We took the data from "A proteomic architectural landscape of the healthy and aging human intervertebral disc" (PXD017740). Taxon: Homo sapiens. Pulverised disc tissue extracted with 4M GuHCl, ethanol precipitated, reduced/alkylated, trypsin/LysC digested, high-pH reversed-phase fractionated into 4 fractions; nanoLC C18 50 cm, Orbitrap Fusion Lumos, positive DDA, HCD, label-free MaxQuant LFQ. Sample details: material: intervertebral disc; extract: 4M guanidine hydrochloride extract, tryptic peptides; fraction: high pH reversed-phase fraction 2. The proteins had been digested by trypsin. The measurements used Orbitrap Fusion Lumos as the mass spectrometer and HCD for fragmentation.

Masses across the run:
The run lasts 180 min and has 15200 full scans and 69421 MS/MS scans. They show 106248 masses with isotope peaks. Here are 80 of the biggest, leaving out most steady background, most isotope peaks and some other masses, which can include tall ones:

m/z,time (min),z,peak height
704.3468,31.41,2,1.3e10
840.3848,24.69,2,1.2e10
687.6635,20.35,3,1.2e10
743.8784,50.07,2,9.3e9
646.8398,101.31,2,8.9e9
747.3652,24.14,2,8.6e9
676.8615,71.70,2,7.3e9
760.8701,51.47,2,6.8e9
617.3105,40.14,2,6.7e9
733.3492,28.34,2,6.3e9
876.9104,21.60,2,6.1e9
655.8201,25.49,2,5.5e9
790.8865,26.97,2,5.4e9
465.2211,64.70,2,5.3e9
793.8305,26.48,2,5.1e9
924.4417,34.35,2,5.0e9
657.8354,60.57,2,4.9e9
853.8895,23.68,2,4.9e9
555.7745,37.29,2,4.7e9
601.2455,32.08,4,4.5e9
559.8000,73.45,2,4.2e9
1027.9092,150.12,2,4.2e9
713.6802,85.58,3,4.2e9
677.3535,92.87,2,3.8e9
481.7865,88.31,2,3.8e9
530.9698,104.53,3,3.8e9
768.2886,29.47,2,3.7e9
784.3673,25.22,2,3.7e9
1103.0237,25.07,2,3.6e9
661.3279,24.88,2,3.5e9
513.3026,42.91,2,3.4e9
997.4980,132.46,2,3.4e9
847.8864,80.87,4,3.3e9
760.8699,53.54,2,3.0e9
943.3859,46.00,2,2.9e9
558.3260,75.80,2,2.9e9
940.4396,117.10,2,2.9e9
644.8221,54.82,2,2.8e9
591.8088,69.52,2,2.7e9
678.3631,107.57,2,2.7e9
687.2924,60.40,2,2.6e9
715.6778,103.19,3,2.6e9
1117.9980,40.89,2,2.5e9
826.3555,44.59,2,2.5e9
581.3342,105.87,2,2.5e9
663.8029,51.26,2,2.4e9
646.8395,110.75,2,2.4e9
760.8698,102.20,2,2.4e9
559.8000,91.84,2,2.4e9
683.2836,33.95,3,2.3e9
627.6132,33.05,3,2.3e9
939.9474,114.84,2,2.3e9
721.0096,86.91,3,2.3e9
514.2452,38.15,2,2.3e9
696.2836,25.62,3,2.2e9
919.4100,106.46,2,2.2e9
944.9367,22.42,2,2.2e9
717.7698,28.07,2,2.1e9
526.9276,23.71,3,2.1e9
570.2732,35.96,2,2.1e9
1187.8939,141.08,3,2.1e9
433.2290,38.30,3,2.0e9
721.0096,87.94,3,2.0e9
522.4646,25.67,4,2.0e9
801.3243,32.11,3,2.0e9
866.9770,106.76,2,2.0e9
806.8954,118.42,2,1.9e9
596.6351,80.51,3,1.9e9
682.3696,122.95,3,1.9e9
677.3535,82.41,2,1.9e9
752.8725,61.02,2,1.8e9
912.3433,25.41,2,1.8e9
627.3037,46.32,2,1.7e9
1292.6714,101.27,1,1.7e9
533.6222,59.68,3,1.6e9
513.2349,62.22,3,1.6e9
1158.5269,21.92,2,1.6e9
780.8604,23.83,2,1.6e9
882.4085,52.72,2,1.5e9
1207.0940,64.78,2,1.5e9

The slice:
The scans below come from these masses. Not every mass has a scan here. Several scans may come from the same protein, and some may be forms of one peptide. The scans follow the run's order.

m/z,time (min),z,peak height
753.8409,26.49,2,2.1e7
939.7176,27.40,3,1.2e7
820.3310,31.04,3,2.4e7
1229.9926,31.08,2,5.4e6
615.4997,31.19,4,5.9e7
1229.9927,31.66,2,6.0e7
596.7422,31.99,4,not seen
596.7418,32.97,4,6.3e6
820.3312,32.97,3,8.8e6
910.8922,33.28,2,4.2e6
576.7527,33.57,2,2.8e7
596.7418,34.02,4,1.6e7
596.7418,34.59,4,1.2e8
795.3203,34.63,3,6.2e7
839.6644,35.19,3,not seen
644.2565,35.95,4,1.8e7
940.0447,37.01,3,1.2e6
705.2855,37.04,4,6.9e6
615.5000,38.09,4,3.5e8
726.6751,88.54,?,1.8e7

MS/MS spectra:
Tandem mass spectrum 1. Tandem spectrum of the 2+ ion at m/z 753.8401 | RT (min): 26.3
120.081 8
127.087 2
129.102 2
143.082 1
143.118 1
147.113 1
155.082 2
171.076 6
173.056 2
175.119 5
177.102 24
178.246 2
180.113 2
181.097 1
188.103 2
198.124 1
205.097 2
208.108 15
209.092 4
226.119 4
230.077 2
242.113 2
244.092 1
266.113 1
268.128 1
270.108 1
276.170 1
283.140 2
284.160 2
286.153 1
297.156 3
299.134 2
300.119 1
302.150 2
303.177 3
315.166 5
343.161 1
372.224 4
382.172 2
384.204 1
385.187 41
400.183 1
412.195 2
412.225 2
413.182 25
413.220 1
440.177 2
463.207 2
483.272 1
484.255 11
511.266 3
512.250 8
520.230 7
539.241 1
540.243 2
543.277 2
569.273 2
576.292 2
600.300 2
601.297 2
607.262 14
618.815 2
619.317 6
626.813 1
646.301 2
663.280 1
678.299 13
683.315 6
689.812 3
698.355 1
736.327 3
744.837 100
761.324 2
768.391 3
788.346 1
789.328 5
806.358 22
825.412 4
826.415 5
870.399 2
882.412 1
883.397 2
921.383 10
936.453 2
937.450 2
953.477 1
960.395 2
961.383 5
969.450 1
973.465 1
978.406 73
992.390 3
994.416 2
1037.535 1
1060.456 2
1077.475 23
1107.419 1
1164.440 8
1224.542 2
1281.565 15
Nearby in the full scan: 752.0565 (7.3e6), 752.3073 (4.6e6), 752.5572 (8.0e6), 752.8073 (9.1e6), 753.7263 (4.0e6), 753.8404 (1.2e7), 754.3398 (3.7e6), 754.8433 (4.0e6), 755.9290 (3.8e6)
Top candidate: QPGFVGDQASGC(+57.02)QR
Confidence: high, 99%
From: Cartilage oligomeric matrix protein (COMP, P49747)
Annotated peaks:
m/z 175.119: y1
m/z 303.177: y2
m/z 463.207: y3
m/z 520.230: y4
m/z 607.262: y5
m/z 678.299: y6
m/z 806.358: y7
m/z 921.383: y8
m/z 978.406: y9
m/z 1077.475: y10
m/z 539.241: y10^2+
m/z 1224.542: y11
m/z 1281.565: y12
m/z 689.812: y13^2+
m/z 226.119: b2
m/z 283.140: b3
m/z 286.153: y2-NH3
m/z 788.346: y7-H2O
m/z 789.328: y7-NH3
m/z 960.395: y9-H2O
m/z 961.383: y9-NH3
m/z 1060.456: y10-NH3
m/z 208.108: b2-H2O
m/z 209.092: b2-NH3
m/z 266.113: b3-NH3
m/z 412.195: b4-H2O
m/z 413.182: b4-NH3
m/z 511.266: b5-H2O
m/z 512.250: b5-NH3
m/z 569.273: b6-NH3
m/z 683.315: b7-H2O
m/z 882.412: b9-H2O
m/z 883.397: b9-NH3
m/z 969.450: b10-H2O
m/z 198.124: a2
m/z 744.837: prec-H2O^2+
m/z 127.087: int. PG-CO
m/z 155.082: int. PG
m/z 173.056: int. GD
m/z 177.102: int. GF-CO
m/z 205.097: int. GF
m/z 244.092: int. DQ
m/z 302.150: int. PGF
m/z 400.183: int. VGDQ
m/z 120.081: imm(F)

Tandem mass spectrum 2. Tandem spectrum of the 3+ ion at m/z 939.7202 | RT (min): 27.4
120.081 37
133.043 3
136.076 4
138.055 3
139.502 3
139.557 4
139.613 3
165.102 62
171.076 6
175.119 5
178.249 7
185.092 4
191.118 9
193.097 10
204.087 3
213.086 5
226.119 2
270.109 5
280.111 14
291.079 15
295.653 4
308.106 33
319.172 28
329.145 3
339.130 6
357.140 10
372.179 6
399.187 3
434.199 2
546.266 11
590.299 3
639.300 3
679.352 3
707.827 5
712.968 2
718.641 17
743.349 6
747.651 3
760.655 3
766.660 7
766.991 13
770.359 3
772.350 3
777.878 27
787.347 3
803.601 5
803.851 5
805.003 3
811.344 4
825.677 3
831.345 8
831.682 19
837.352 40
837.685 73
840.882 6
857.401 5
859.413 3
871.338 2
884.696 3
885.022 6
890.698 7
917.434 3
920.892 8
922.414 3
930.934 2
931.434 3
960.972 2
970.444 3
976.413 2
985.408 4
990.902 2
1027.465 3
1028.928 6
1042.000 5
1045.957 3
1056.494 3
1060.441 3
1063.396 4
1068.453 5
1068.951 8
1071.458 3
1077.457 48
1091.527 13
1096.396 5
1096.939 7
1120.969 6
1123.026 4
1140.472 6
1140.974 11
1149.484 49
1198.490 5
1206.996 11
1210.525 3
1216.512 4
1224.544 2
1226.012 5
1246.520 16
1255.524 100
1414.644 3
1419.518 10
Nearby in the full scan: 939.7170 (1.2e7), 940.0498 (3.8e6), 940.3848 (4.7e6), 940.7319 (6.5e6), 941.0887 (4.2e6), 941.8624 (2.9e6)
Top candidate: FC(+57.02)PDGSPSEC(+57.02)HEHADC(+57.02)VLERDGSR
Confidence: high, 99%
From: Cartilage oligomeric matrix protein (COMP, P49747)
Annotated peaks:
m/z 175.119: y1
m/z 319.172: y3
m/z 434.199: y4
m/z 590.299: y5
m/z 295.653: y5^2+
m/z 1091.527: y9
m/z 546.266: y9^2+
m/z 639.300: y11^2+
m/z 1414.644: y12
m/z 707.827: y12^2+
m/z 772.350: y13^2+
m/z 840.882: y14^2+
m/z 920.892: y15^2+
m/z 985.408: y16^2+
m/z 1028.928: y17^2+
m/z 1077.457: y18^2+
m/z 1120.969: y19^2+
m/z 1149.484: y20^2+
m/z 1206.996: y21^2+
m/z 805.003: y21^3+
m/z 1255.524: y22^2+
m/z 837.352: y22^3+
m/z 890.698: y23^3+
m/z 308.106: b2
m/z 976.413: y16-H2O^2+
m/z 1068.453: y18-H2O^2+
m/z 1068.951: y18-NH3^2+
m/z 1140.472: y20-H2O^2+
m/z 1140.974: y20-NH3^2+
m/z 1198.490: y21-NH3^2+
m/z 1246.520: y22-H2O^2+
m/z 280.111: a2
m/z 185.092: int. SP
m/z 213.086: int. PD
m/z 270.109: int. PDG
m/z 329.145: int. GSPS
m/z 357.140: int. PDGS
m/z 120.081: imm(F)
m/z 133.043: imm(C(cam))
m/z 837.685: y22^3+ isotope

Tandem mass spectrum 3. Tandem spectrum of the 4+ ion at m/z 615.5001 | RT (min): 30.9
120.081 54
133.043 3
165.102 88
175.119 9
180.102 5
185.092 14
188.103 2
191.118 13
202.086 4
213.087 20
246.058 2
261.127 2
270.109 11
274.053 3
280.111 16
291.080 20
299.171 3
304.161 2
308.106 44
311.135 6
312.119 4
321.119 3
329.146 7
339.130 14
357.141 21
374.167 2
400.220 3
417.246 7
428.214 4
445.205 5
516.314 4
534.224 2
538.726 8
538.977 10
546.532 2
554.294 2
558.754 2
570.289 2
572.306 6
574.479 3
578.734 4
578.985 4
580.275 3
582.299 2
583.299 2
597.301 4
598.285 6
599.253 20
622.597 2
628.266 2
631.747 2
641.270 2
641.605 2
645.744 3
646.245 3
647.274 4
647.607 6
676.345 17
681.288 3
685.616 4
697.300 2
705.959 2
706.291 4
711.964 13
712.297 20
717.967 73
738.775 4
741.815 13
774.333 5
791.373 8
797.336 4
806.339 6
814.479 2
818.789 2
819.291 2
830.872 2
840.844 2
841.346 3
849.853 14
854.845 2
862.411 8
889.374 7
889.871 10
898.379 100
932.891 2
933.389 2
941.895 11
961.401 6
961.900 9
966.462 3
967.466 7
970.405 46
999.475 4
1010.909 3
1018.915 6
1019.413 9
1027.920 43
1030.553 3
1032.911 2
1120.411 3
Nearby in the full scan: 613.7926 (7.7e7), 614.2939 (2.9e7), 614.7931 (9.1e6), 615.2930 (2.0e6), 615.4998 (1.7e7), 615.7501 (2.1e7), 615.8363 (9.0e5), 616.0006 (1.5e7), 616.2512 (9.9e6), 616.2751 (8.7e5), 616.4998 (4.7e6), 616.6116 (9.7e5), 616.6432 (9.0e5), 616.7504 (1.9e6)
Relative to scan 2, the neutral mass is about 358.17 Da lighter. Shared peaks include that scan's b2 and y1. Shifted by that mass, divided by the ion's charge: that scan's y15^2+ to 741.815 (y11^2+ here), y16^2+ to 806.339 (y12^2+ here), y17^2+ to 849.853 (y13^2+ here), y18^2+ to 898.379 (y14^2+ here), y19^2+ to 941.895 (y15^2+ here).
Top candidate: FC(+57.02)PDGSPSEC(+57.02)H(+57.02)EHADC(+57.02)VLER
Confidence: low, 55%
Other contenders: FC(+57.02)PDGSPSEC(+57.02)HEH(+57.02)ADC(+57.02)VLER (very low, 10%); FC(+57.02)PDGSPSEC(+57.02)HE(+57.02)HADC(+57.02)VLER (very low, 5%)
The fragments leave the site open.
From: Cartilage oligomeric matrix protein (COMP, P49747), if the peptide is right
Annotated peaks (best match):
m/z 175.119: y1
m/z 304.161: y2
m/z 417.246: y3
m/z 516.314: y4
m/z 676.345: y5
m/z 791.373: y6
m/z 862.411: y7
m/z 999.475: y8
m/z 741.815: y11^2+
m/z 806.339: y12^2+
m/z 849.853: y13^2+
m/z 898.379: y14^2+
m/z 599.253: y14^3+
m/z 941.895: y15^2+
m/z 628.266: y15^3+
m/z 970.405: y16^2+
m/z 647.274: y16^3+
m/z 1027.920: y17^2+
m/z 685.616: y17^3+
m/z 717.967: y18^3+
m/z 538.726: y18^4+
m/z 578.734: y19^4+
m/z 308.106: b2
m/z 400.220: y3-NH3
m/z 797.336: y12-H2O^2+
m/z 840.844: y13-H2O^2+
m/z 841.346: y13-NH3^2+
m/z 889.374: y14-H2O^2+
m/z 889.871: y14-NH3^2+
m/z 932.891: y15-H2O^2+
m/z 933.389: y15-NH3^2+
m/z 961.401: y16-H2O^2+
m/z 961.900: y16-NH3^2+
m/z 1018.915: y17-H2O^2+
m/z 1019.413: y17-NH3^2+
m/z 280.111: a2
m/z 185.092: int. SP
m/z 213.087: int. PD
m/z 270.109: int. PDG
m/z 329.146: int. GSPS
m/z 357.141: int. PDGS
m/z 120.081: imm(F)
m/z 133.043: imm(C(cam))
m/z 538.977: y18^4+ isotope
m/z 578.985: y19^4+ isotope
m/z 647.607: y16^3+ isotope

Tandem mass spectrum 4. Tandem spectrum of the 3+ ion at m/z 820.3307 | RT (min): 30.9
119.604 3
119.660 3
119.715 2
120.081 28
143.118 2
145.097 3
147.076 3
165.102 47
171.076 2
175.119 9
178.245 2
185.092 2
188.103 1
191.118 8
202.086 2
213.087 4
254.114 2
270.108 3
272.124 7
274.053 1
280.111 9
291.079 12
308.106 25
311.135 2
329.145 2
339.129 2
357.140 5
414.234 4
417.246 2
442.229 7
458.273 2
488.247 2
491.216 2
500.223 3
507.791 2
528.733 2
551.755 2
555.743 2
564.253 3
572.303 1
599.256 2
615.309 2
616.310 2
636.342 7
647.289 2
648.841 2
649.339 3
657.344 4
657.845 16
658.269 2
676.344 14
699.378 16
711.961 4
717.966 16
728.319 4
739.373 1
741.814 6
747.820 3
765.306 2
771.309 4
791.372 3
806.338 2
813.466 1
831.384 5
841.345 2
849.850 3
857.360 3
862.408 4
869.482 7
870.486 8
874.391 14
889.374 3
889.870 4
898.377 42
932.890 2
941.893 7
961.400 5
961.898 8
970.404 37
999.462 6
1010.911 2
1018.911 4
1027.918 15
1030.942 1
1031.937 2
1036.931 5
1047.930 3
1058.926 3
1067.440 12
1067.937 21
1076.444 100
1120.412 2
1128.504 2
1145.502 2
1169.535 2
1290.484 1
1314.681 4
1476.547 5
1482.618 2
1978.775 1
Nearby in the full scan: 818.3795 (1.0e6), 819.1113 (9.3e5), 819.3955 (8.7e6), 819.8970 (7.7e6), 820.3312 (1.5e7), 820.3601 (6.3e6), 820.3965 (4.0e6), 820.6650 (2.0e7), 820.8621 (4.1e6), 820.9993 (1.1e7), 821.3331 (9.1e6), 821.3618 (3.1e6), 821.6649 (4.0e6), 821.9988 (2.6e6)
Relative to scan 2, the neutral mass is about 358.17 Da lighter. Shared peaks include that scan's b2 and y1. Shifted by that mass, divided by the ion's charge: scan 2's y15^2+ to 741.814 (y11^2+ here), y16^2+ to 806.338 (y12^2+ here), y17^2+ to 849.850 (y13^2+ here), y18^2+ to 898.377 (y14^2+ here), y19^2+ to 941.893 (y15^2+ here).
Top candidate: FC(+57.02)PDGSPSEC(+57.02)H(+57.02)EHADC(+57.02)VLER
Confidence: fairly high, 90%
From: Cartilage oligomeric matrix protein (COMP, P49747)
Annotated peaks:
m/z 175.119: y1
m/z 417.246: y3
m/z 676.344: y5
m/z 791.372: y6
m/z 862.408: y7
m/z 999.462: y8
m/z 1128.504: y9
m/z 1482.618: y11
m/z 741.814: y11^2+
m/z 806.338: y12^2+
m/z 849.850: y13^2+
m/z 898.377: y14^2+
m/z 941.893: y15^2+
m/z 970.404: y16^2+
m/z 1027.918: y17^2+
m/z 1076.444: y18^2+
m/z 717.966: y18^3+
m/z 771.309: y19^3+
m/z 308.106: b2
m/z 841.345: y13-NH3^2+
m/z 889.374: y14-H2O^2+
m/z 889.870: y14-NH3^2+
m/z 932.890: y15-H2O^2+
m/z 961.400: y16-H2O^2+
m/z 961.898: y16-NH3^2+
m/z 1018.911: y17-H2O^2+
m/z 1067.440: y18-H2O^2+
m/z 1067.937: y18-NH3^2+
m/z 280.111: a2
m/z 185.092: int. SP
m/z 213.087: int. PD
m/z 254.114: int. SPS-H2O
m/z 270.108: int. PDG
m/z 272.124: int. SPS
m/z 329.145: int. GSPS
m/z 357.140: int. PDGS
m/z 120.081: imm(F)

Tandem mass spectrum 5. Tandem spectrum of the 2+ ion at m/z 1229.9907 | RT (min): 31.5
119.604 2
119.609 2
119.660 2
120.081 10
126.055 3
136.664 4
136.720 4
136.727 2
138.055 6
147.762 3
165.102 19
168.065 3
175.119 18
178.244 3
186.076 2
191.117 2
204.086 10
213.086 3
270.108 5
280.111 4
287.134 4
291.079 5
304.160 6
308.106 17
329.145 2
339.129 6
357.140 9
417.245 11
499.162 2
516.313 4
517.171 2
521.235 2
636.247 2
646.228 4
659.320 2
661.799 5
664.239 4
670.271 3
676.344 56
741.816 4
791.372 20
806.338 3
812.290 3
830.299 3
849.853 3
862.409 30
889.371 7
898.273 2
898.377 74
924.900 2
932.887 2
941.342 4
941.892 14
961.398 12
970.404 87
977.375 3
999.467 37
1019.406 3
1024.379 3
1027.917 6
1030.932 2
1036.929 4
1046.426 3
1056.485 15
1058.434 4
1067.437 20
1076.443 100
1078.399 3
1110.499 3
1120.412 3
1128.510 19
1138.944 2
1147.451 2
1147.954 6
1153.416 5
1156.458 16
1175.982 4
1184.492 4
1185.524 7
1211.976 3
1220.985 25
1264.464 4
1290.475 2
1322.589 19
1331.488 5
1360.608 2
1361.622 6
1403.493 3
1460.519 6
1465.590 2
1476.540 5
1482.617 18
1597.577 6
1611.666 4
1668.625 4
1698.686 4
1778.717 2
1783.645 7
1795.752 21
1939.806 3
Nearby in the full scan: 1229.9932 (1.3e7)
Same neutral mass as scan 4, in a different charge state. Recurring here: scan 4's y11^2+, y12^2+, y13^2+, y14^2+, y15^2+, y16^2+, y17^2+ and y18^2+.
Top candidate: FC(+57.02)PDGSPSEC(+57.02)H(+57.02)EHADC(+57.02)VLER
Confidence: medium, 75%
From: Cartilage oligomeric matrix protein (COMP, P49747), if the peptide is right
Annotated peaks:
m/z 175.119: y1
m/z 304.160: y2
m/z 417.245: y3
m/z 516.313: y4
m/z 676.344: y5
m/z 791.372: y6
m/z 862.409: y7
m/z 999.467: y8
m/z 1128.510: y9
m/z 1322.589: y10
m/z 661.799: y10^2+
m/z 1482.617: y11
m/z 741.816: y11^2+
m/z 1611.666: y12
m/z 806.338: y12^2+
m/z 1698.686: y13
m/z 849.853: y13^2+
m/z 1795.752: y14
m/z 898.377: y14^2+
m/z 941.892: y15^2+
m/z 1939.806: y16
m/z 970.404: y16^2+
m/z 1027.917: y17^2+
m/z 1076.443: y18^2+
m/z 1156.458: y19^2+
m/z 308.106: b2
m/z 664.239: b6
m/z 977.375: b9
m/z 1331.488: b11
m/z 1460.519: b12
m/z 1597.577: b13
m/z 1668.625: b14
m/z 1783.645: b15
m/z 287.134: y2-NH3
m/z 659.320: y5-NH3
m/z 1110.499: y9-H2O
m/z 1465.590: y11-NH3
m/z 1778.717: y14-NH3
m/z 889.371: y14-H2O^2+
m/z 932.887: y15-H2O^2+
m/z 961.398: y16-H2O^2+
m/z 1019.406: y17-NH3^2+
m/z 1067.437: y18-H2O^2+
m/z 1147.451: y19-H2O^2+
m/z 1147.954: y19-NH3^2+
m/z 646.228: b6-H2O
m/z 280.111: a2
m/z 636.247: a6
m/z 1220.985: prec-H2O^2+
m/z 213.086: int. PD
m/z 270.108: int. PDG
m/z 329.145: int. GSPS
m/z 357.140: int. PDGS
m/z 120.081: imm(F)

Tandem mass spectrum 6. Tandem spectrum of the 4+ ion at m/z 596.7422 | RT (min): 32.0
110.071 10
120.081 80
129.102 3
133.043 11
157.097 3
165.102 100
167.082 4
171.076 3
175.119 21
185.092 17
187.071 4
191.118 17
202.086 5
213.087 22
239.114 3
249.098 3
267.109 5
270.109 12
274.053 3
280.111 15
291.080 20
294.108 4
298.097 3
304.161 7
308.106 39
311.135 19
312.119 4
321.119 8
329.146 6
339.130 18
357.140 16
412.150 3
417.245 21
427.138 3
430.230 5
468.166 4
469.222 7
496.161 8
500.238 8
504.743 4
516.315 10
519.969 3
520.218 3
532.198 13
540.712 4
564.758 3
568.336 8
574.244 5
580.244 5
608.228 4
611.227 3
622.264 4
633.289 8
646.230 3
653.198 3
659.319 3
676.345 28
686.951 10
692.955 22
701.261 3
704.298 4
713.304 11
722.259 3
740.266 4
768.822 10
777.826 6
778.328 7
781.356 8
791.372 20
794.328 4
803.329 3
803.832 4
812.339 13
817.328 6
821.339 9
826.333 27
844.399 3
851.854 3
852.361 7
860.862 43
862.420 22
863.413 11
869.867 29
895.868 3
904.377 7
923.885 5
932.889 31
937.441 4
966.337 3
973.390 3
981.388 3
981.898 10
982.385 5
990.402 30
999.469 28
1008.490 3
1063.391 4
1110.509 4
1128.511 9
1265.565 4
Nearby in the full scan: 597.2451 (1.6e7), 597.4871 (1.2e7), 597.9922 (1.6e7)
Top candidate: FC(+57.02)PDGSPS(-18.01)EC(+57.02)HEHADC(+57.02)VLER
Confidence: low, 40%
Other contenders: FC(+57.02)PDGSPSE(-18.01)C(+57.02)HEHADC(+57.02)VLER (very low, 30%); FC(+57.02)PDGS(-18.01)PSEC(+57.02)HEHADC(+57.02)VLER (very low, 20%)
The fragments leave the site open.
From: Cartilage oligomeric matrix protein (COMP, P49747)
Annotated peaks (best match):
m/z 175.119: y1
m/z 304.161: y2
m/z 417.245: y3
m/z 516.315: y4
m/z 676.345: y5
m/z 791.372: y6
m/z 999.469: y8
m/z 500.238: y8^2+
m/z 1128.511: y9
m/z 564.758: y9^2+
m/z 1265.565: y10
m/z 633.289: y10^2+
m/z 713.304: y11^2+
m/z 777.826: y12^2+
m/z 812.339: y13^2+
m/z 860.862: y14^2+
m/z 574.244: y14^3+
m/z 904.377: y15^2+
m/z 932.889: y16^2+
m/z 622.264: y16^3+
m/z 990.402: y17^2+
m/z 692.955: y18^3+
m/z 519.969: y18^4+
m/z 308.106: b2
m/z 659.319: y5-NH3
m/z 844.399: y7-H2O
m/z 1110.509: y9-H2O
m/z 704.298: y11-H2O^2+
m/z 768.822: y12-H2O^2+
m/z 803.329: y13-H2O^2+
m/z 851.854: y14-H2O^2+
m/z 895.868: y15-NH3^2+
m/z 923.885: y16-H2O^2+
m/z 981.388: y17-H2O^2+
m/z 981.898: y17-NH3^2+
m/z 646.230: b6-H2O
m/z 280.111: a2
m/z 157.097: int. SP-CO
m/z 167.082: int. PS(-18.01)
m/z 185.092: int. SP
m/z 187.071: int. AD
m/z 213.087: int. PD
m/z 239.114: int. HE-CO
m/z 249.098: int. HE-H2O
m/z 267.109: int. HE
m/z 270.109: int. PDG
m/z 298.097: int. C(+57.02)H
m/z 311.135: int. GSPS(-18.01)
m/z 357.140: int. PDGS
m/z 427.138: int. EC(+57.02)H
m/z 496.161: int. S(-18.01)EC(+57.02)H
m/z 722.259: int. PS(-18.01)EC(+57.02)HE
m/z 110.071: imm(H)
m/z 120.081: imm(F)
m/z 133.043: imm(C(cam))
m/z 520.218: y18^4+ isotope
m/z 778.328: y12^2+ isotope
m/z 803.832: y13-H2O^2+ isotope

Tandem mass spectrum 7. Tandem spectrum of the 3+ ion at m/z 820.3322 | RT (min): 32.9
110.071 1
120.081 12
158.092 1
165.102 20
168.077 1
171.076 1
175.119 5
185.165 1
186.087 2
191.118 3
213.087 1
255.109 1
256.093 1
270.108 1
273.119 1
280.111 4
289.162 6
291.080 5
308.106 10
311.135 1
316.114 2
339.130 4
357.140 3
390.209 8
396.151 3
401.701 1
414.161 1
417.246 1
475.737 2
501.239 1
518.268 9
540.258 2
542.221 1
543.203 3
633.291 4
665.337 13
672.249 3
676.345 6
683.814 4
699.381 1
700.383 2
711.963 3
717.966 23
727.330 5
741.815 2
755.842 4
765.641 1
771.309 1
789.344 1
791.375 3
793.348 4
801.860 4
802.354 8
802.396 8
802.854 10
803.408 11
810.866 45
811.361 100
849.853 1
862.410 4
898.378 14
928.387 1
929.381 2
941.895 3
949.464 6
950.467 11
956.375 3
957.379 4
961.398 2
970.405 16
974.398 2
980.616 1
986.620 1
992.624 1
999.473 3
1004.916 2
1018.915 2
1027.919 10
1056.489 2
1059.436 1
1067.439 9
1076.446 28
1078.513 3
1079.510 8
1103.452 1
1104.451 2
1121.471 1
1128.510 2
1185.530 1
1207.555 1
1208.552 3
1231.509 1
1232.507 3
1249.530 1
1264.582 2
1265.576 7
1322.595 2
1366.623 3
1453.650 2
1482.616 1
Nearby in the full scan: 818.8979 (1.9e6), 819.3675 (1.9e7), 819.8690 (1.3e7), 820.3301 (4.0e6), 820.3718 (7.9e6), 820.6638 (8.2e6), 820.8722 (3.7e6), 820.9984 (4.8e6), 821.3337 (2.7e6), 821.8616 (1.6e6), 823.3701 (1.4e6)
Top candidate: FC(+57.02)PDGSPSEC(+57.02)HEH(+57.02)ADC(+57.02)VLER
Confidence: very low, 35%
Other contenders: FC(+57.02)PDGSPSEC(+57.02)H(+57.02)EHADC(+57.02)VLER (very low, 30%)
The fragments leave the site open.
From: Cartilage oligomeric matrix protein (COMP, P49747), if the peptide is right
Annotated peaks (best match):
m/z 175.119: y1
m/z 417.246: y3
m/z 676.345: y5
m/z 791.375: y6
m/z 862.410: y7
m/z 1056.489: y8
m/z 1185.530: y9
m/z 1322.595: y10
m/z 1482.616: y11
m/z 741.815: y11^2+
m/z 849.853: y13^2+
m/z 898.378: y14^2+
m/z 941.895: y15^2+
m/z 970.405: y16^2+
m/z 1027.919: y17^2+
m/z 1076.446: y18^2+
m/z 717.966: y18^3+
m/z 771.309: y19^3+
m/z 308.106: b2
m/z 158.092: y1-NH3
m/z 961.398: y16-H2O^2+
m/z 1018.915: y17-H2O^2+
m/z 1067.439: y18-H2O^2+
m/z 280.111: a2
m/z 270.108: int. PDG
m/z 357.140: int. PDGS
m/z 110.071: imm(H)
m/z 120.081: imm(F)

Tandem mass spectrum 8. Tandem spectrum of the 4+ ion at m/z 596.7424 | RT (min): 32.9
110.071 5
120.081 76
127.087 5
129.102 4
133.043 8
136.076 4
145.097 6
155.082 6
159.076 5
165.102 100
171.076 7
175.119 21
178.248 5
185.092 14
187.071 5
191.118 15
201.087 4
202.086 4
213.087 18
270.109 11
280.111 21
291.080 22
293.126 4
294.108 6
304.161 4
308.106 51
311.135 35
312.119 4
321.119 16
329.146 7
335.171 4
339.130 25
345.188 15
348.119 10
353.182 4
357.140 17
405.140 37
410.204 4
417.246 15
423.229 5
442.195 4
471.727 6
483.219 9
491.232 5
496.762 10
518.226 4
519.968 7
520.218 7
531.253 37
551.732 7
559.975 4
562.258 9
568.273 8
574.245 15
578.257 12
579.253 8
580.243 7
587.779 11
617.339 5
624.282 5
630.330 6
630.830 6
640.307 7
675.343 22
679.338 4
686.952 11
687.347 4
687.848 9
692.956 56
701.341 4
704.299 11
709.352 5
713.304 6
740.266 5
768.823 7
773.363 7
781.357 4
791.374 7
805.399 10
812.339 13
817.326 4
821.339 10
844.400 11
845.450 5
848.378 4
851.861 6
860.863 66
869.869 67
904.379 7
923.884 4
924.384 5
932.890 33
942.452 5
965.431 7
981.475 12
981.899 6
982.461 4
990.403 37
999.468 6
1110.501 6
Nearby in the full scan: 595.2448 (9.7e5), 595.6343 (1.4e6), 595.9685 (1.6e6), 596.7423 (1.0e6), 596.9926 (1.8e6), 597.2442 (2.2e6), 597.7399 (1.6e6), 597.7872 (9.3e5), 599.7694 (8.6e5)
Top candidate: unidentified

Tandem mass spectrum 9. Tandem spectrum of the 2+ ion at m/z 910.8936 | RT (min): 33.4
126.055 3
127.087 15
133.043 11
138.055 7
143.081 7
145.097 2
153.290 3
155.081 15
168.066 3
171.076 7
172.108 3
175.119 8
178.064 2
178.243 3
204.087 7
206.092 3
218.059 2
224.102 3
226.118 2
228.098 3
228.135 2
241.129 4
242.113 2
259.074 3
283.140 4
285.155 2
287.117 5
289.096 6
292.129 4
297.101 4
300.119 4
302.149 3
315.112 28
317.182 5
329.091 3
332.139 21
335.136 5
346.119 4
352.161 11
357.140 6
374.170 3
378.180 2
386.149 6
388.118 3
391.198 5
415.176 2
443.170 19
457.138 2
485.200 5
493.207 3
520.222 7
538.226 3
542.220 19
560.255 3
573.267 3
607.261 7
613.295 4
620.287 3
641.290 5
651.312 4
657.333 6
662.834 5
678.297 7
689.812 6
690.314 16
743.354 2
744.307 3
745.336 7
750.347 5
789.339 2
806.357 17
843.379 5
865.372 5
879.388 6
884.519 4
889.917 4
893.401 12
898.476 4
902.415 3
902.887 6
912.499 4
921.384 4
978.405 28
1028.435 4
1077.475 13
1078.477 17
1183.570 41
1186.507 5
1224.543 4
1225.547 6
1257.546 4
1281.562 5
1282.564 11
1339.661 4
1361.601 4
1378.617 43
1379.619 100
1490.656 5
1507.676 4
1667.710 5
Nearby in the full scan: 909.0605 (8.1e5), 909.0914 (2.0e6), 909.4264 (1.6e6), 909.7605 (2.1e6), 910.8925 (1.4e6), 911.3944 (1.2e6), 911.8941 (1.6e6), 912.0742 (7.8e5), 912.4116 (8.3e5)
Against scan 1, the neutral mass is about 314.11 Da heavier. Shared peaks include scan 1's y6, y7, y8, y9, y10, y11, y12 and y13^2+.
Top candidate: GPC(+57.02)QPGFVGDQASGC(+57.02)QR
Confidence: high, 99%
From: Cartilage oligomeric matrix protein (COMP, P49747)
Annotated peaks:
m/z 175.119: y1
m/z 607.261: y5
m/z 678.297: y6
m/z 806.357: y7
m/z 921.384: y8
m/z 978.405: y9
m/z 1077.475: y10
m/z 1224.543: y11
m/z 1281.562: y12
m/z 641.290: y12^2+
m/z 1378.617: y13
m/z 689.812: y13^2+
m/z 155.081: b2
m/z 315.112: b3
m/z 443.170: b4
m/z 744.307: b7
m/z 843.379: b8
m/z 1361.601: y13-NH3
m/z 297.101: b3-H2O
m/z 127.087: a2
m/z 287.117: a3
m/z 415.176: a4
m/z 283.140: int. QPG
m/z 302.149: int. PGF
m/z 346.119: int. GC(+57.02)Q
m/z 386.149: int. PC(+57.02)Q
m/z 573.267: int. PGFVGD
m/z 133.043: imm(C(cam))
m/z 1078.477: y10 isotope
m/z 1225.547: y11 isotope

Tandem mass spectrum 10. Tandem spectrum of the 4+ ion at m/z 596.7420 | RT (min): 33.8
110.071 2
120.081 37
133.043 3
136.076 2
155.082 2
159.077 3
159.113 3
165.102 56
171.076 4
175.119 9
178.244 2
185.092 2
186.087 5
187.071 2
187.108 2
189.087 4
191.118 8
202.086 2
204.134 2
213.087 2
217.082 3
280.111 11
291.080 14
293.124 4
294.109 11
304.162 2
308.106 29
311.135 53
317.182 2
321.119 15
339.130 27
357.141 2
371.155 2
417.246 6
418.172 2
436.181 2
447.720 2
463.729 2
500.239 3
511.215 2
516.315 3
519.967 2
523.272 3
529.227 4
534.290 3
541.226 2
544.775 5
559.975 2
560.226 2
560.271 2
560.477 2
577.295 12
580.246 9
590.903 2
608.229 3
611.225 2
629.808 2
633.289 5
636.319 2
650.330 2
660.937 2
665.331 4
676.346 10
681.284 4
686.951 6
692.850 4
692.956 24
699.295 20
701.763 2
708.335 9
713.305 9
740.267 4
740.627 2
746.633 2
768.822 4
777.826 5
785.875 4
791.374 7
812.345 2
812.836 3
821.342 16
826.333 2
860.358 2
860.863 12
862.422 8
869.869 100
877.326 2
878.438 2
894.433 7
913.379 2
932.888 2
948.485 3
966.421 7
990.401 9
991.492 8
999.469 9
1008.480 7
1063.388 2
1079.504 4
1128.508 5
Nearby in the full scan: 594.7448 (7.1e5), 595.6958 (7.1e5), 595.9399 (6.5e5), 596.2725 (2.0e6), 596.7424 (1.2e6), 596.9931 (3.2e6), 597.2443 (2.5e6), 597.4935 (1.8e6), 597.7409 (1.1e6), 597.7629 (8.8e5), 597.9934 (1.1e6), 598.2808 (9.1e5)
Top candidate: FC(+57.02)PDGS(-18.01)PSEC(+57.02)HEHADC(+57.02)VLER
Confidence: low, 40%
Other contenders: FC(+57.02)PD(-18.01)GSPSEC(+57.02)HEHADC(+57.02)VLER (low, 40%)
The fragments leave the site open.
From: Cartilage oligomeric matrix protein (COMP, P49747), if the peptide is right
Annotated peaks (best match):
m/z 175.119: y1
m/z 304.162: y2
m/z 417.246: y3
m/z 516.315: y4
m/z 676.346: y5
m/z 791.374: y6
m/z 999.469: y8
m/z 500.239: y8^2+
m/z 1128.508: y9
m/z 633.289: y10^2+
m/z 713.305: y11^2+
m/z 777.826: y12^2+
m/z 821.342: y13^2+
m/z 869.869: y14^2+
m/z 580.246: y14^3+
m/z 932.888: y16^2+
m/z 990.401: y17^2+
m/z 692.956: y18^3+
m/z 519.967: y18^4+
m/z 559.975: y19^4+
m/z 308.106: b2
m/z 768.822: y12-H2O^2+
m/z 812.836: y13-NH3^2+
m/z 860.863: y14-H2O^2+
m/z 280.111: a2
m/z 159.077: int. AD-CO
m/z 185.092: int. PS
m/z 187.071: int. AD
m/z 189.087: int. SE-CO
m/z 213.087: int. PD
m/z 217.082: int. SE
m/z 311.135: int. GS(-18.01)PS
m/z 339.130: int. PDGS(-18.01)
m/z 436.181: int. PDGS(-18.01)P
m/z 611.225: int. PSEC(+57.02)H
m/z 740.267: int. PSEC(+57.02)HE
m/z 110.071: imm(H)
m/z 120.081: imm(F)
m/z 133.043: imm(C(cam))
m/z 560.226: y19^4+ isotope
m/z 560.477: y19^4+ 2nd isotope

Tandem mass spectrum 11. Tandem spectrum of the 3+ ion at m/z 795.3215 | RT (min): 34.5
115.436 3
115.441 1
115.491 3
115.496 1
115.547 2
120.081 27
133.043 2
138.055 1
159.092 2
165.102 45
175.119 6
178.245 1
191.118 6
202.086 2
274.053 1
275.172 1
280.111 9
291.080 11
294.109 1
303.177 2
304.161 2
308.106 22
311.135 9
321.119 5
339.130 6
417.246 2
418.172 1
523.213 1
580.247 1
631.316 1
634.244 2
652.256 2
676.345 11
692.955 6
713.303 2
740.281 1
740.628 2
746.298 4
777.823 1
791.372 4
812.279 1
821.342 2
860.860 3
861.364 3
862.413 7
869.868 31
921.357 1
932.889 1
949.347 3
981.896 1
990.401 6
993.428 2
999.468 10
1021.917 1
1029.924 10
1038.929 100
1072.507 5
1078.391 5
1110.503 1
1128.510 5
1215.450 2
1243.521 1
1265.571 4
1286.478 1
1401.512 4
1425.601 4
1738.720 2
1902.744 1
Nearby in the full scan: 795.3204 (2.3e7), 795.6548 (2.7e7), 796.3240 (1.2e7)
Relative to scan 4, the neutral mass is about 75.03 Da lighter. The peaks in common include scan 4's b2, y1, y3, y5, y6, y7, y8 and y9. Moved by the same mass, divided by the ion's charge: that scan's y16^2+ to 932.889, y17^2+ to 990.401, y18^2+ to 1038.929, y18^3+ to 692.955, y19^3+ to 746.298.
Top candidate: FC(+57.02)PDGS(-18.01)PSEC(+57.02)HEHADC(+57.02)VLER
Confidence: medium, 80%
Other contenders: FC(+57.02)PD(-18.01)GSPSEC(+57.02)HEHADC(+57.02)VLER (very low, 5%)
The fragments leave the site open.
From: Cartilage oligomeric matrix protein (COMP, P49747)
Annotated peaks (best match):
m/z 175.119: y1
m/z 304.161: y2
m/z 417.246: y3
m/z 676.345: y5
m/z 791.372: y6
m/z 862.413: y7
m/z 999.468: y8
m/z 1128.510: y9
m/z 1265.571: y10
m/z 1425.601: y11
m/z 713.303: y11^2+
m/z 777.823: y12^2+
m/z 821.342: y13^2+
m/z 1738.720: y14
m/z 869.868: y14^2+
m/z 932.889: y16^2+
m/z 990.401: y17^2+
m/z 1038.929: y18^2+
m/z 692.955: y18^3+
m/z 746.298: y19^3+
m/z 308.106: b2
m/z 1110.503: y9-H2O
m/z 860.860: y14-H2O^2+
m/z 981.896: y17-NH3^2+
m/z 1029.924: y18-H2O^2+
m/z 280.111: a2
m/z 311.135: int. GS(-18.01)PS
m/z 339.130: int. PDGS(-18.01)
m/z 523.213: int. PDGS(-18.01)PS
m/z 120.081: imm(F)
m/z 133.043: imm(C(cam))
m/z 861.364: y14-H2O^2+ isotope

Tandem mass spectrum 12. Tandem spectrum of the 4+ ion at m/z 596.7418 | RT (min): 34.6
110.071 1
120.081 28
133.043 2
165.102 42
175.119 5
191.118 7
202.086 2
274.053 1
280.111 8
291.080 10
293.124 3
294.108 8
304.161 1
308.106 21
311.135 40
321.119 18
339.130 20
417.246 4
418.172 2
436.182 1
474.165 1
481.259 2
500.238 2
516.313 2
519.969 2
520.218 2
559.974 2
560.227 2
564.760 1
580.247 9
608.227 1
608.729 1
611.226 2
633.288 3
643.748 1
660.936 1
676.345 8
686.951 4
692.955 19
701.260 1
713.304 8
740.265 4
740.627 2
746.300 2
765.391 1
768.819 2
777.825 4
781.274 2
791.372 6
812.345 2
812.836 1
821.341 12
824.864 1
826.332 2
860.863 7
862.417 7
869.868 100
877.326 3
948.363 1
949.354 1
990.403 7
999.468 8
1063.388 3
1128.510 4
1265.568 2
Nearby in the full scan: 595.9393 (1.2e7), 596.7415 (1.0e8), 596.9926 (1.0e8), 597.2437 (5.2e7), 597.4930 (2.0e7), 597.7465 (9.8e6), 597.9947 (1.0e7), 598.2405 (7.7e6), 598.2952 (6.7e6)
Relative to scan 4, the neutral mass is about 75.03 Da lighter. The peaks in common include scan 4's b2, y1, y3, y5, y6, y7, y8 and y9. Moved by the same mass, divided by the ion's charge: that scan's y17^2+ to 990.403, y18^3+ to 692.955, y19^3+ to 746.300.
Top candidate: FC(+57.02)PD(-18.01)GSPSEC(+57.02)HEHADC(+57.02)VLER
Confidence: low, 50%
Other contenders: FC(+57.02)PDGS(-18.01)PSEC(+57.02)HEHADC(+57.02)VLER (very low, 30%)
The fragments leave the site open.
From: Cartilage oligomeric matrix protein (COMP, P49747)
Annotated peaks (best match):
m/z 175.119: y1
m/z 304.161: y2
m/z 417.246: y3
m/z 516.313: y4
m/z 676.345: y5
m/z 791.372: y6
m/z 862.417: y7
m/z 999.468: y8
m/z 500.238: y8^2+
m/z 1128.510: y9
m/z 564.760: y9^2+
m/z 1265.568: y10
m/z 633.288: y10^2+
m/z 713.304: y11^2+
m/z 777.825: y12^2+
m/z 821.341: y13^2+
m/z 869.868: y14^2+
m/z 580.247: y14^3+
m/z 990.403: y17^2+
m/z 692.955: y18^3+
m/z 519.969: y18^4+
m/z 746.300: y19^3+
m/z 559.974: y19^4+
m/z 308.106: b2
m/z 768.819: y12-H2O^2+
m/z 860.863: y14-H2O^2+
m/z 280.111: a2
m/z 339.130: int. PD(-18.01)GS
m/z 436.182: int. PD(-18.01)GSP
m/z 474.165: int. PSEC(+57.02)
m/z 611.226: int. PSEC(+57.02)H
m/z 740.265: int. PSEC(+57.02)HE
m/z 110.071: imm(H)
m/z 120.081: imm(F)
m/z 133.043: imm(C(cam))
m/z 520.218: y18^4+ isotope
m/z 560.227: y19^4+ isotope

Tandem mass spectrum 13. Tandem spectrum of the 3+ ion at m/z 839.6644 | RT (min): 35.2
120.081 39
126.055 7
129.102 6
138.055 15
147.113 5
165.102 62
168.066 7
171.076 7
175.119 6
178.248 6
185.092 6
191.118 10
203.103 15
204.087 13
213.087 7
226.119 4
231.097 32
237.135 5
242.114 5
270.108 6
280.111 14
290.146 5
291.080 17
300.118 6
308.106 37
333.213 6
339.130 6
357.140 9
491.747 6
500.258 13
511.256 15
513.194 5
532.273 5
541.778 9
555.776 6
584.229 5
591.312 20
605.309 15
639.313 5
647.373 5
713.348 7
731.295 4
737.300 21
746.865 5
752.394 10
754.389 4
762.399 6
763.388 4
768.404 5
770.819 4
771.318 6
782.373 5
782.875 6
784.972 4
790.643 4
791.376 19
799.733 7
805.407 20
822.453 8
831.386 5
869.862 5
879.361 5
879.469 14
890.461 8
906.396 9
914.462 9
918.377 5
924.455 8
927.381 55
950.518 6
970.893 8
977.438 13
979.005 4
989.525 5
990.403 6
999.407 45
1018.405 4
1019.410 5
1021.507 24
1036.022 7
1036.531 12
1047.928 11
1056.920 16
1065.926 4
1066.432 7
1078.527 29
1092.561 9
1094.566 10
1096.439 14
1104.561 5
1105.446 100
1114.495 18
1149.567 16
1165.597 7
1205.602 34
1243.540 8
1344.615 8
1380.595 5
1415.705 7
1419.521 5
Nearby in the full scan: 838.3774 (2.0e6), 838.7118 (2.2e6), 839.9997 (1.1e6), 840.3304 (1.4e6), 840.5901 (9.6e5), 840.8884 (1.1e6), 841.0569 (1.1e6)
Compared with scan 4, this peptide measures about 58.00 Da heavier. The peaks in common include that scan's b2. Moved by the same mass, divided by the ion's charge: scan 4's y11^2+ to 770.819 (y12^2+ here), y14^2+ to 927.381 (y15^2+ here), y15^2+ to 970.893 (y16^2+ here), y16^2+ to 999.407 (y17^2+ here), y17^2+ to 1056.920 (y18^2+ here).
Top candidate: FC(+57.02)PDGSPSEC(+57.02)HEHADC(+57.02)VLERD
Confidence: high, 99%
From: Cartilage oligomeric matrix protein (COMP, P49747)
Annotated peaks:
m/z 290.146: y2
m/z 532.273: y4
m/z 791.376: y6
m/z 906.396: y7
m/z 977.438: y8
m/z 1114.495: y9
m/z 1243.540: y10
m/z 1380.595: y11
m/z 770.819: y12^2+
m/z 927.381: y15^2+
m/z 970.893: y16^2+
m/z 999.407: y17^2+
m/z 1056.920: y18^2+
m/z 1105.446: y19^2+
m/z 737.300: y19^3+
m/z 790.643: y20^3+
m/z 308.106: b2
m/z 918.377: y15-H2O^2+
m/z 990.403: y17-H2O^2+
m/z 1096.439: y19-H2O^2+
m/z 280.111: a2
m/z 242.114: int. GSP
m/z 270.108: int. PDG
m/z 357.140: int. PDGS
m/z 120.081: imm(F)
m/z 771.318: y12^2+ isotope

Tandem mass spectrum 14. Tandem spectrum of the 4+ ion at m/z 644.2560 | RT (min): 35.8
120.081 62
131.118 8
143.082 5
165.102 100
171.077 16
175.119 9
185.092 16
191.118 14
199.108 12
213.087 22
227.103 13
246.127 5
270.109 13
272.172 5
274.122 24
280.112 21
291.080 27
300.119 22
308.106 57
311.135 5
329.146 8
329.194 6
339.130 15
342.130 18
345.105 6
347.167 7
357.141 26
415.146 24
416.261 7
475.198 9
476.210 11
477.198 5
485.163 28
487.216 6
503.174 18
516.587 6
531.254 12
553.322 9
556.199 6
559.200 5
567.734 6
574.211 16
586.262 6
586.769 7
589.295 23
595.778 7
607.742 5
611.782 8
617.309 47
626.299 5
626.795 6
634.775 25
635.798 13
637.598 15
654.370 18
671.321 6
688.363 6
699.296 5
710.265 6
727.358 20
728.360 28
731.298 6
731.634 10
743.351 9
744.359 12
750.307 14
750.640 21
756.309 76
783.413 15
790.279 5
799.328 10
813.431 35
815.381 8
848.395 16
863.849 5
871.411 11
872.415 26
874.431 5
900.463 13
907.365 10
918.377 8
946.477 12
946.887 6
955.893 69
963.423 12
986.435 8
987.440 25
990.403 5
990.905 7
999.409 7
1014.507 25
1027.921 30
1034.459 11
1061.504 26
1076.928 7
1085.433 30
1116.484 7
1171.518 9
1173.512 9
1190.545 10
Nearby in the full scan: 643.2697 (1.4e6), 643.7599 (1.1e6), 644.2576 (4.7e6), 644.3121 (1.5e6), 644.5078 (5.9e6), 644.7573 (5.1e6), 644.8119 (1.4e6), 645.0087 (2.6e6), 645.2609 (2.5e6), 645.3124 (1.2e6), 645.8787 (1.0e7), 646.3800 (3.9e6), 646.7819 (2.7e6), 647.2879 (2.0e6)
Relative to scan 13, this peptide measures about 57.02 Da heavier. The peaks in common include that scan's b2. Moved by the same mass: scan 13's y2 to 347.167 (y3 here), y4 to 589.295 (y5 here), y6 to 848.395 (y7 here), y7 to 963.423 (y8 here), y8 to 1034.459 (y9 here).
Top candidate: FC(+57.02)PDGSPSEC(+57.02)HEHADC(+57.02)VLERDG
Confidence: high, 99%
From: Cartilage oligomeric matrix protein (COMP, P49747)
Annotated peaks:
m/z 347.167: y3
m/z 476.210: y4
m/z 589.295: y5
m/z 688.363: y6
m/z 848.395: y7
m/z 963.423: y8
m/z 1034.459: y9
m/z 1171.518: y10
m/z 586.262: y10^2+
m/z 799.328: y13^2+
m/z 863.849: y14^2+
m/z 907.365: y15^2+
m/z 955.893: y16^2+
m/z 637.598: y16^3+
m/z 999.409: y17^2+
m/z 1027.921: y18^2+
m/z 1085.433: y19^2+
m/z 756.309: y20^3+
m/z 308.106: b2
m/z 946.887: y16-H2O^2+
m/z 990.403: y17-H2O^2+
m/z 1076.928: y19-NH3^2+
m/z 559.200: b5-H2O
m/z 280.112: a2
m/z 270.109: int. PDG
m/z 329.146: int. GSPS
m/z 357.141: int. PDGS
m/z 120.081: imm(F)
m/z 586.769: y10^2+ isotope
m/z 990.905: y17-H2O^2+ isotope

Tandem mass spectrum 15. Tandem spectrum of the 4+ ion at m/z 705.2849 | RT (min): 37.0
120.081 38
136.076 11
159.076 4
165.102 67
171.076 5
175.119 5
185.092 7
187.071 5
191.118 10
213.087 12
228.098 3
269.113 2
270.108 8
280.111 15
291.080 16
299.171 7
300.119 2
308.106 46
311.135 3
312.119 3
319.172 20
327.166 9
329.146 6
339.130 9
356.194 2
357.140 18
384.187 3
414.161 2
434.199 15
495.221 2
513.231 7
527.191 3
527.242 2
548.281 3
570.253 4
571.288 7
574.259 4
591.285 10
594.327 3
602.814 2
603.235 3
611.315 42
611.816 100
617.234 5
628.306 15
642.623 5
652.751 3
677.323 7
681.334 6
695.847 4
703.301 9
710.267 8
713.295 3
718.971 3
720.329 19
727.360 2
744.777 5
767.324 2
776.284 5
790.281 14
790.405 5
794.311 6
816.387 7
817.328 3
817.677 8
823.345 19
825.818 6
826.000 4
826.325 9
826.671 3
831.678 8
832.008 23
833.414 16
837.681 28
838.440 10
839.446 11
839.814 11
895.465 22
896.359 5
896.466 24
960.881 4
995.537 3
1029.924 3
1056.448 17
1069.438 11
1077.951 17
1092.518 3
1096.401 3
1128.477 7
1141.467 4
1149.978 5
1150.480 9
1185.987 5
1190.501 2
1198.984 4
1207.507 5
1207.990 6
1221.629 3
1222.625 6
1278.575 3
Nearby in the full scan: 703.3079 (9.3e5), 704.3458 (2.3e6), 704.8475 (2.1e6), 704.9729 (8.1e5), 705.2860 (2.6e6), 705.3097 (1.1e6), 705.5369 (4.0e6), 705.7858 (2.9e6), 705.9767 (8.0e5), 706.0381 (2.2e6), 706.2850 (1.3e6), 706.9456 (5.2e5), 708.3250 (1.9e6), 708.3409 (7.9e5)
Relative to scan 2, this peptide measures about 0.97 Da heavier. Recurring here: scan 2's b2, y1, y3 and y4. Moved by the same mass, divided by the ion's charge: scan 2's y5 to 591.285, y9 to 1092.518, y18^2+ to 1077.951, y20^2+ to 1149.978, y22^3+ to 837.681.
Top candidate: FC(+57.02)PDGSPSEC(+57.02)HEHADC(+57.02)VLER(+0.98)DGSR
Confidence: fairly high, 90%
From: Cartilage oligomeric matrix protein (COMP, P49747)
Annotated peaks:
m/z 175.119: y1
m/z 319.172: y3
m/z 434.199: y4
m/z 591.285: y5
m/z 720.329: y6
m/z 833.414: y7
m/z 1092.518: y9
m/z 1278.575: y11
m/z 1077.951: y18^2+
m/z 718.971: y18^3+
m/z 1149.978: y20^2+
m/z 837.681: y22^3+
m/z 308.106: b2
m/z 574.259: y5-NH3
m/z 703.301: y6-NH3
m/z 816.387: y7-NH3
m/z 1190.501: y10-NH3
m/z 1069.438: y18-NH3^2+
m/z 1141.467: y20-NH3^2+
m/z 1198.984: y21-NH3^2+
m/z 280.111: a2
m/z 270.108: int. PDG
m/z 329.146: int. GSPS
m/z 357.140: int. PDGS
m/z 120.081: imm(F)
m/z 1150.480: y20^2+ isotope

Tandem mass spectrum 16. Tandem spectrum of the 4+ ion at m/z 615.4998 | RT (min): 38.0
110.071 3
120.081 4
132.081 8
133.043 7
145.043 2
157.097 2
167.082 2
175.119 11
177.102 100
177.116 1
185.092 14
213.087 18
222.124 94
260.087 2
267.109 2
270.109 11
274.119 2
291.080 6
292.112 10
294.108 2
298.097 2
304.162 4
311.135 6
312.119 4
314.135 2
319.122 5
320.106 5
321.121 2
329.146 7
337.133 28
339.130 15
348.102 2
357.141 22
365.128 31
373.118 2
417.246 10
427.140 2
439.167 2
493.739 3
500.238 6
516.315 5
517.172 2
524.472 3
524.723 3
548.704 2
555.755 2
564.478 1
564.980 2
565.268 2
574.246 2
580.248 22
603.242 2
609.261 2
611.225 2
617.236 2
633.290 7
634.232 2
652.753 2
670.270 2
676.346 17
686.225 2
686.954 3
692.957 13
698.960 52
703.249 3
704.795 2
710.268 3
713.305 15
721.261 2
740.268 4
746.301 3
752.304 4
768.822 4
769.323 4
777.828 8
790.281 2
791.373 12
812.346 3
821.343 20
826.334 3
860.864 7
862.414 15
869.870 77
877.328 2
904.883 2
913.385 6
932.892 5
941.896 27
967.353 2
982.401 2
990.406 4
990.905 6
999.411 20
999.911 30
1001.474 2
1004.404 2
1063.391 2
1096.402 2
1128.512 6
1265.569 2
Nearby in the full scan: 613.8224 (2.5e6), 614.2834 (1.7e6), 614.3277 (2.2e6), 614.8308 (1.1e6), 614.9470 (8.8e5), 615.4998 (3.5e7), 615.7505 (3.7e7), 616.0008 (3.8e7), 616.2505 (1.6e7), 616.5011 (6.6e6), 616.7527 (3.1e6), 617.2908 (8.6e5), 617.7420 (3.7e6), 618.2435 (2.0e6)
The same neutral mass as scan 4, in a different charge state, but 7 min later. A modification may sit on another residue here, which would move the fragments between the two sites. The peaks in common include scan 4's y1, y3, y5, y6, y7 and y9.
Top candidate: (+57.02)-FC(+57.02)PDGSPSEC(+57.02)HEHADC(+57.02)VLER
Confidence: medium, 80%
From: Cartilage oligomeric matrix protein (COMP, P49747), if the peptide is right
Annotated peaks:
m/z 175.119: y1
m/z 304.162: y2
m/z 417.246: y3
m/z 516.315: y4
m/z 676.346: y5
m/z 791.373: y6
m/z 862.414: y7
m/z 500.238: y8^2+
m/z 1128.512: y9
m/z 1265.569: y10
m/z 633.290: y10^2+
m/z 713.305: y11^2+
m/z 777.828: y12^2+
m/z 821.343: y13^2+
m/z 869.870: y14^2+
m/z 580.248: y14^3+
m/z 913.385: y15^2+
m/z 609.261: y15^3+
m/z 941.896: y16^2+
m/z 999.411: y17^2+
m/z 698.960: y18^3+
m/z 524.472: y18^4+
m/z 752.304: y19^3+
m/z 564.478: y19^4+
m/z 365.128: b2
m/z 634.232: b5
m/z 721.261: b6
m/z 555.755: y9-H2O^2+
m/z 704.795: y11-NH3^2+
m/z 768.822: y12-H2O^2+
m/z 860.864: y14-H2O^2+
m/z 932.892: y16-H2O^2+
m/z 990.406: y17-H2O^2+
m/z 990.905: y17-NH3^2+
m/z 703.249: b6-H2O
m/z 177.102: a1
m/z 337.133: a2
m/z 157.097: int. SP-CO
m/z 167.082: int. SP-H2O
m/z 185.092: int. SP
m/z 213.087: int. PD
m/z 260.087: int. DGS
m/z 267.109: int. HE
m/z 270.109: int. PDG
m/z 298.097: int. C(+57.02)H
m/z 314.135: int. PSE
m/z 329.146: int. GSPS
m/z 357.141: int. PDGS
m/z 373.118: int. C(+57.02)PD
m/z 427.140: int. EC(+57.02)H
m/z 611.225: int. PSEC(+57.02)H
m/z 740.268: int. PSEC(+57.02)HE
m/z 110.071: imm(H)
m/z 120.081: imm(F)
m/z 133.043: imm(C(cam))
m/z 524.723: y18^4+ isotope
m/z 769.323: y12-H2O^2+ isotope
m/z 999.911: y17^2+ isotope

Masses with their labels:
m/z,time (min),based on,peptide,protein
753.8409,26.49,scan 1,QPGFVGDQASGC(+57.02)QR,COMP
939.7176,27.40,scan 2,FC(+57.02)PDGSPSEC(+57.02)HEHADC(+57.02)VLERDGSR,COMP
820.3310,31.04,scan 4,FC(+57.02)PDGSPSEC(+57.02)H(+57.02)EHADC(+57.02)VLER,COMP
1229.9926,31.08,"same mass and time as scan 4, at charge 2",FC(+57.02)PDGSPSEC(+57.02)H(+57.02)EHADC(+57.02)VLER,COMP
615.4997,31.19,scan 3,FC(+57.02)PDGSPSEC(+57.02)H(+57.02)EHADC(+57.02)VLER (uncertain),"COMP, if the peptide is right"
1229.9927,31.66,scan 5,FC(+57.02)PDGSPSEC(+57.02)H(+57.02)EHADC(+57.02)VLER (uncertain),"COMP, if the peptide is right"
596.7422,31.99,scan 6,FC(+57.02)PDGSPS(-18.01)EC(+57.02)HEHADC(+57.02)VLER (site uncertain),COMP
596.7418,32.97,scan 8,unlabelled,-
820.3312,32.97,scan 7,FC(+57.02)PDGSPSEC(+57.02)HEH(+57.02)ADC(+57.02)VLER (only a guess),"COMP, if the peptide is right"
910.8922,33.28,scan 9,GPC(+57.02)QPGFVGDQASGC(+57.02)QR,COMP
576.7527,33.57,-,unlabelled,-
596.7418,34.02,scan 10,FC(+57.02)PDGS(-18.01)PSEC(+57.02)HEHADC(+57.02)VLER (only a guess),"COMP, if the peptide is right"
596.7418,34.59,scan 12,FC(+57.02)PD(-18.01)GSPSEC(+57.02)HEHADC(+57.02)VLER (site uncertain),COMP
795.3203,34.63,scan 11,FC(+57.02)PDGS(-18.01)PSEC(+57.02)HEHADC(+57.02)VLER (site uncertain),COMP
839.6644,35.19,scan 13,FC(+57.02)PDGSPSEC(+57.02)HEHADC(+57.02)VLERD,COMP
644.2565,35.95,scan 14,FC(+57.02)PDGSPSEC(+57.02)HEHADC(+57.02)VLERDG,COMP
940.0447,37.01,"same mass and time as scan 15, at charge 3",FC(+57.02)PDGSPSEC(+57.02)HEHADC(+57.02)VLER(+0.98)DGSR,COMP
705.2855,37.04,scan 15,FC(+57.02)PDGSPSEC(+57.02)HEHADC(+57.02)VLER(+0.98)DGSR,COMP
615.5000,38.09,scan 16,(+57.02)-FC(+57.02)PDGSPSEC(+57.02)HEHADC(+57.02)VLER (uncertain),"COMP, if the peptide is right"
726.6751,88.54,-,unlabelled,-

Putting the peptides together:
- Scans 1, 2, 4, 6, 9, 11, 12, 13, 14 and 15: 6 peptides of Cartilage oligomeric matrix protein (COMP, P49747). These scans cover residues 207-223 and 228-251 of its 757 residues. Scans 3, 5, 7, 10 and 16 may belong here too.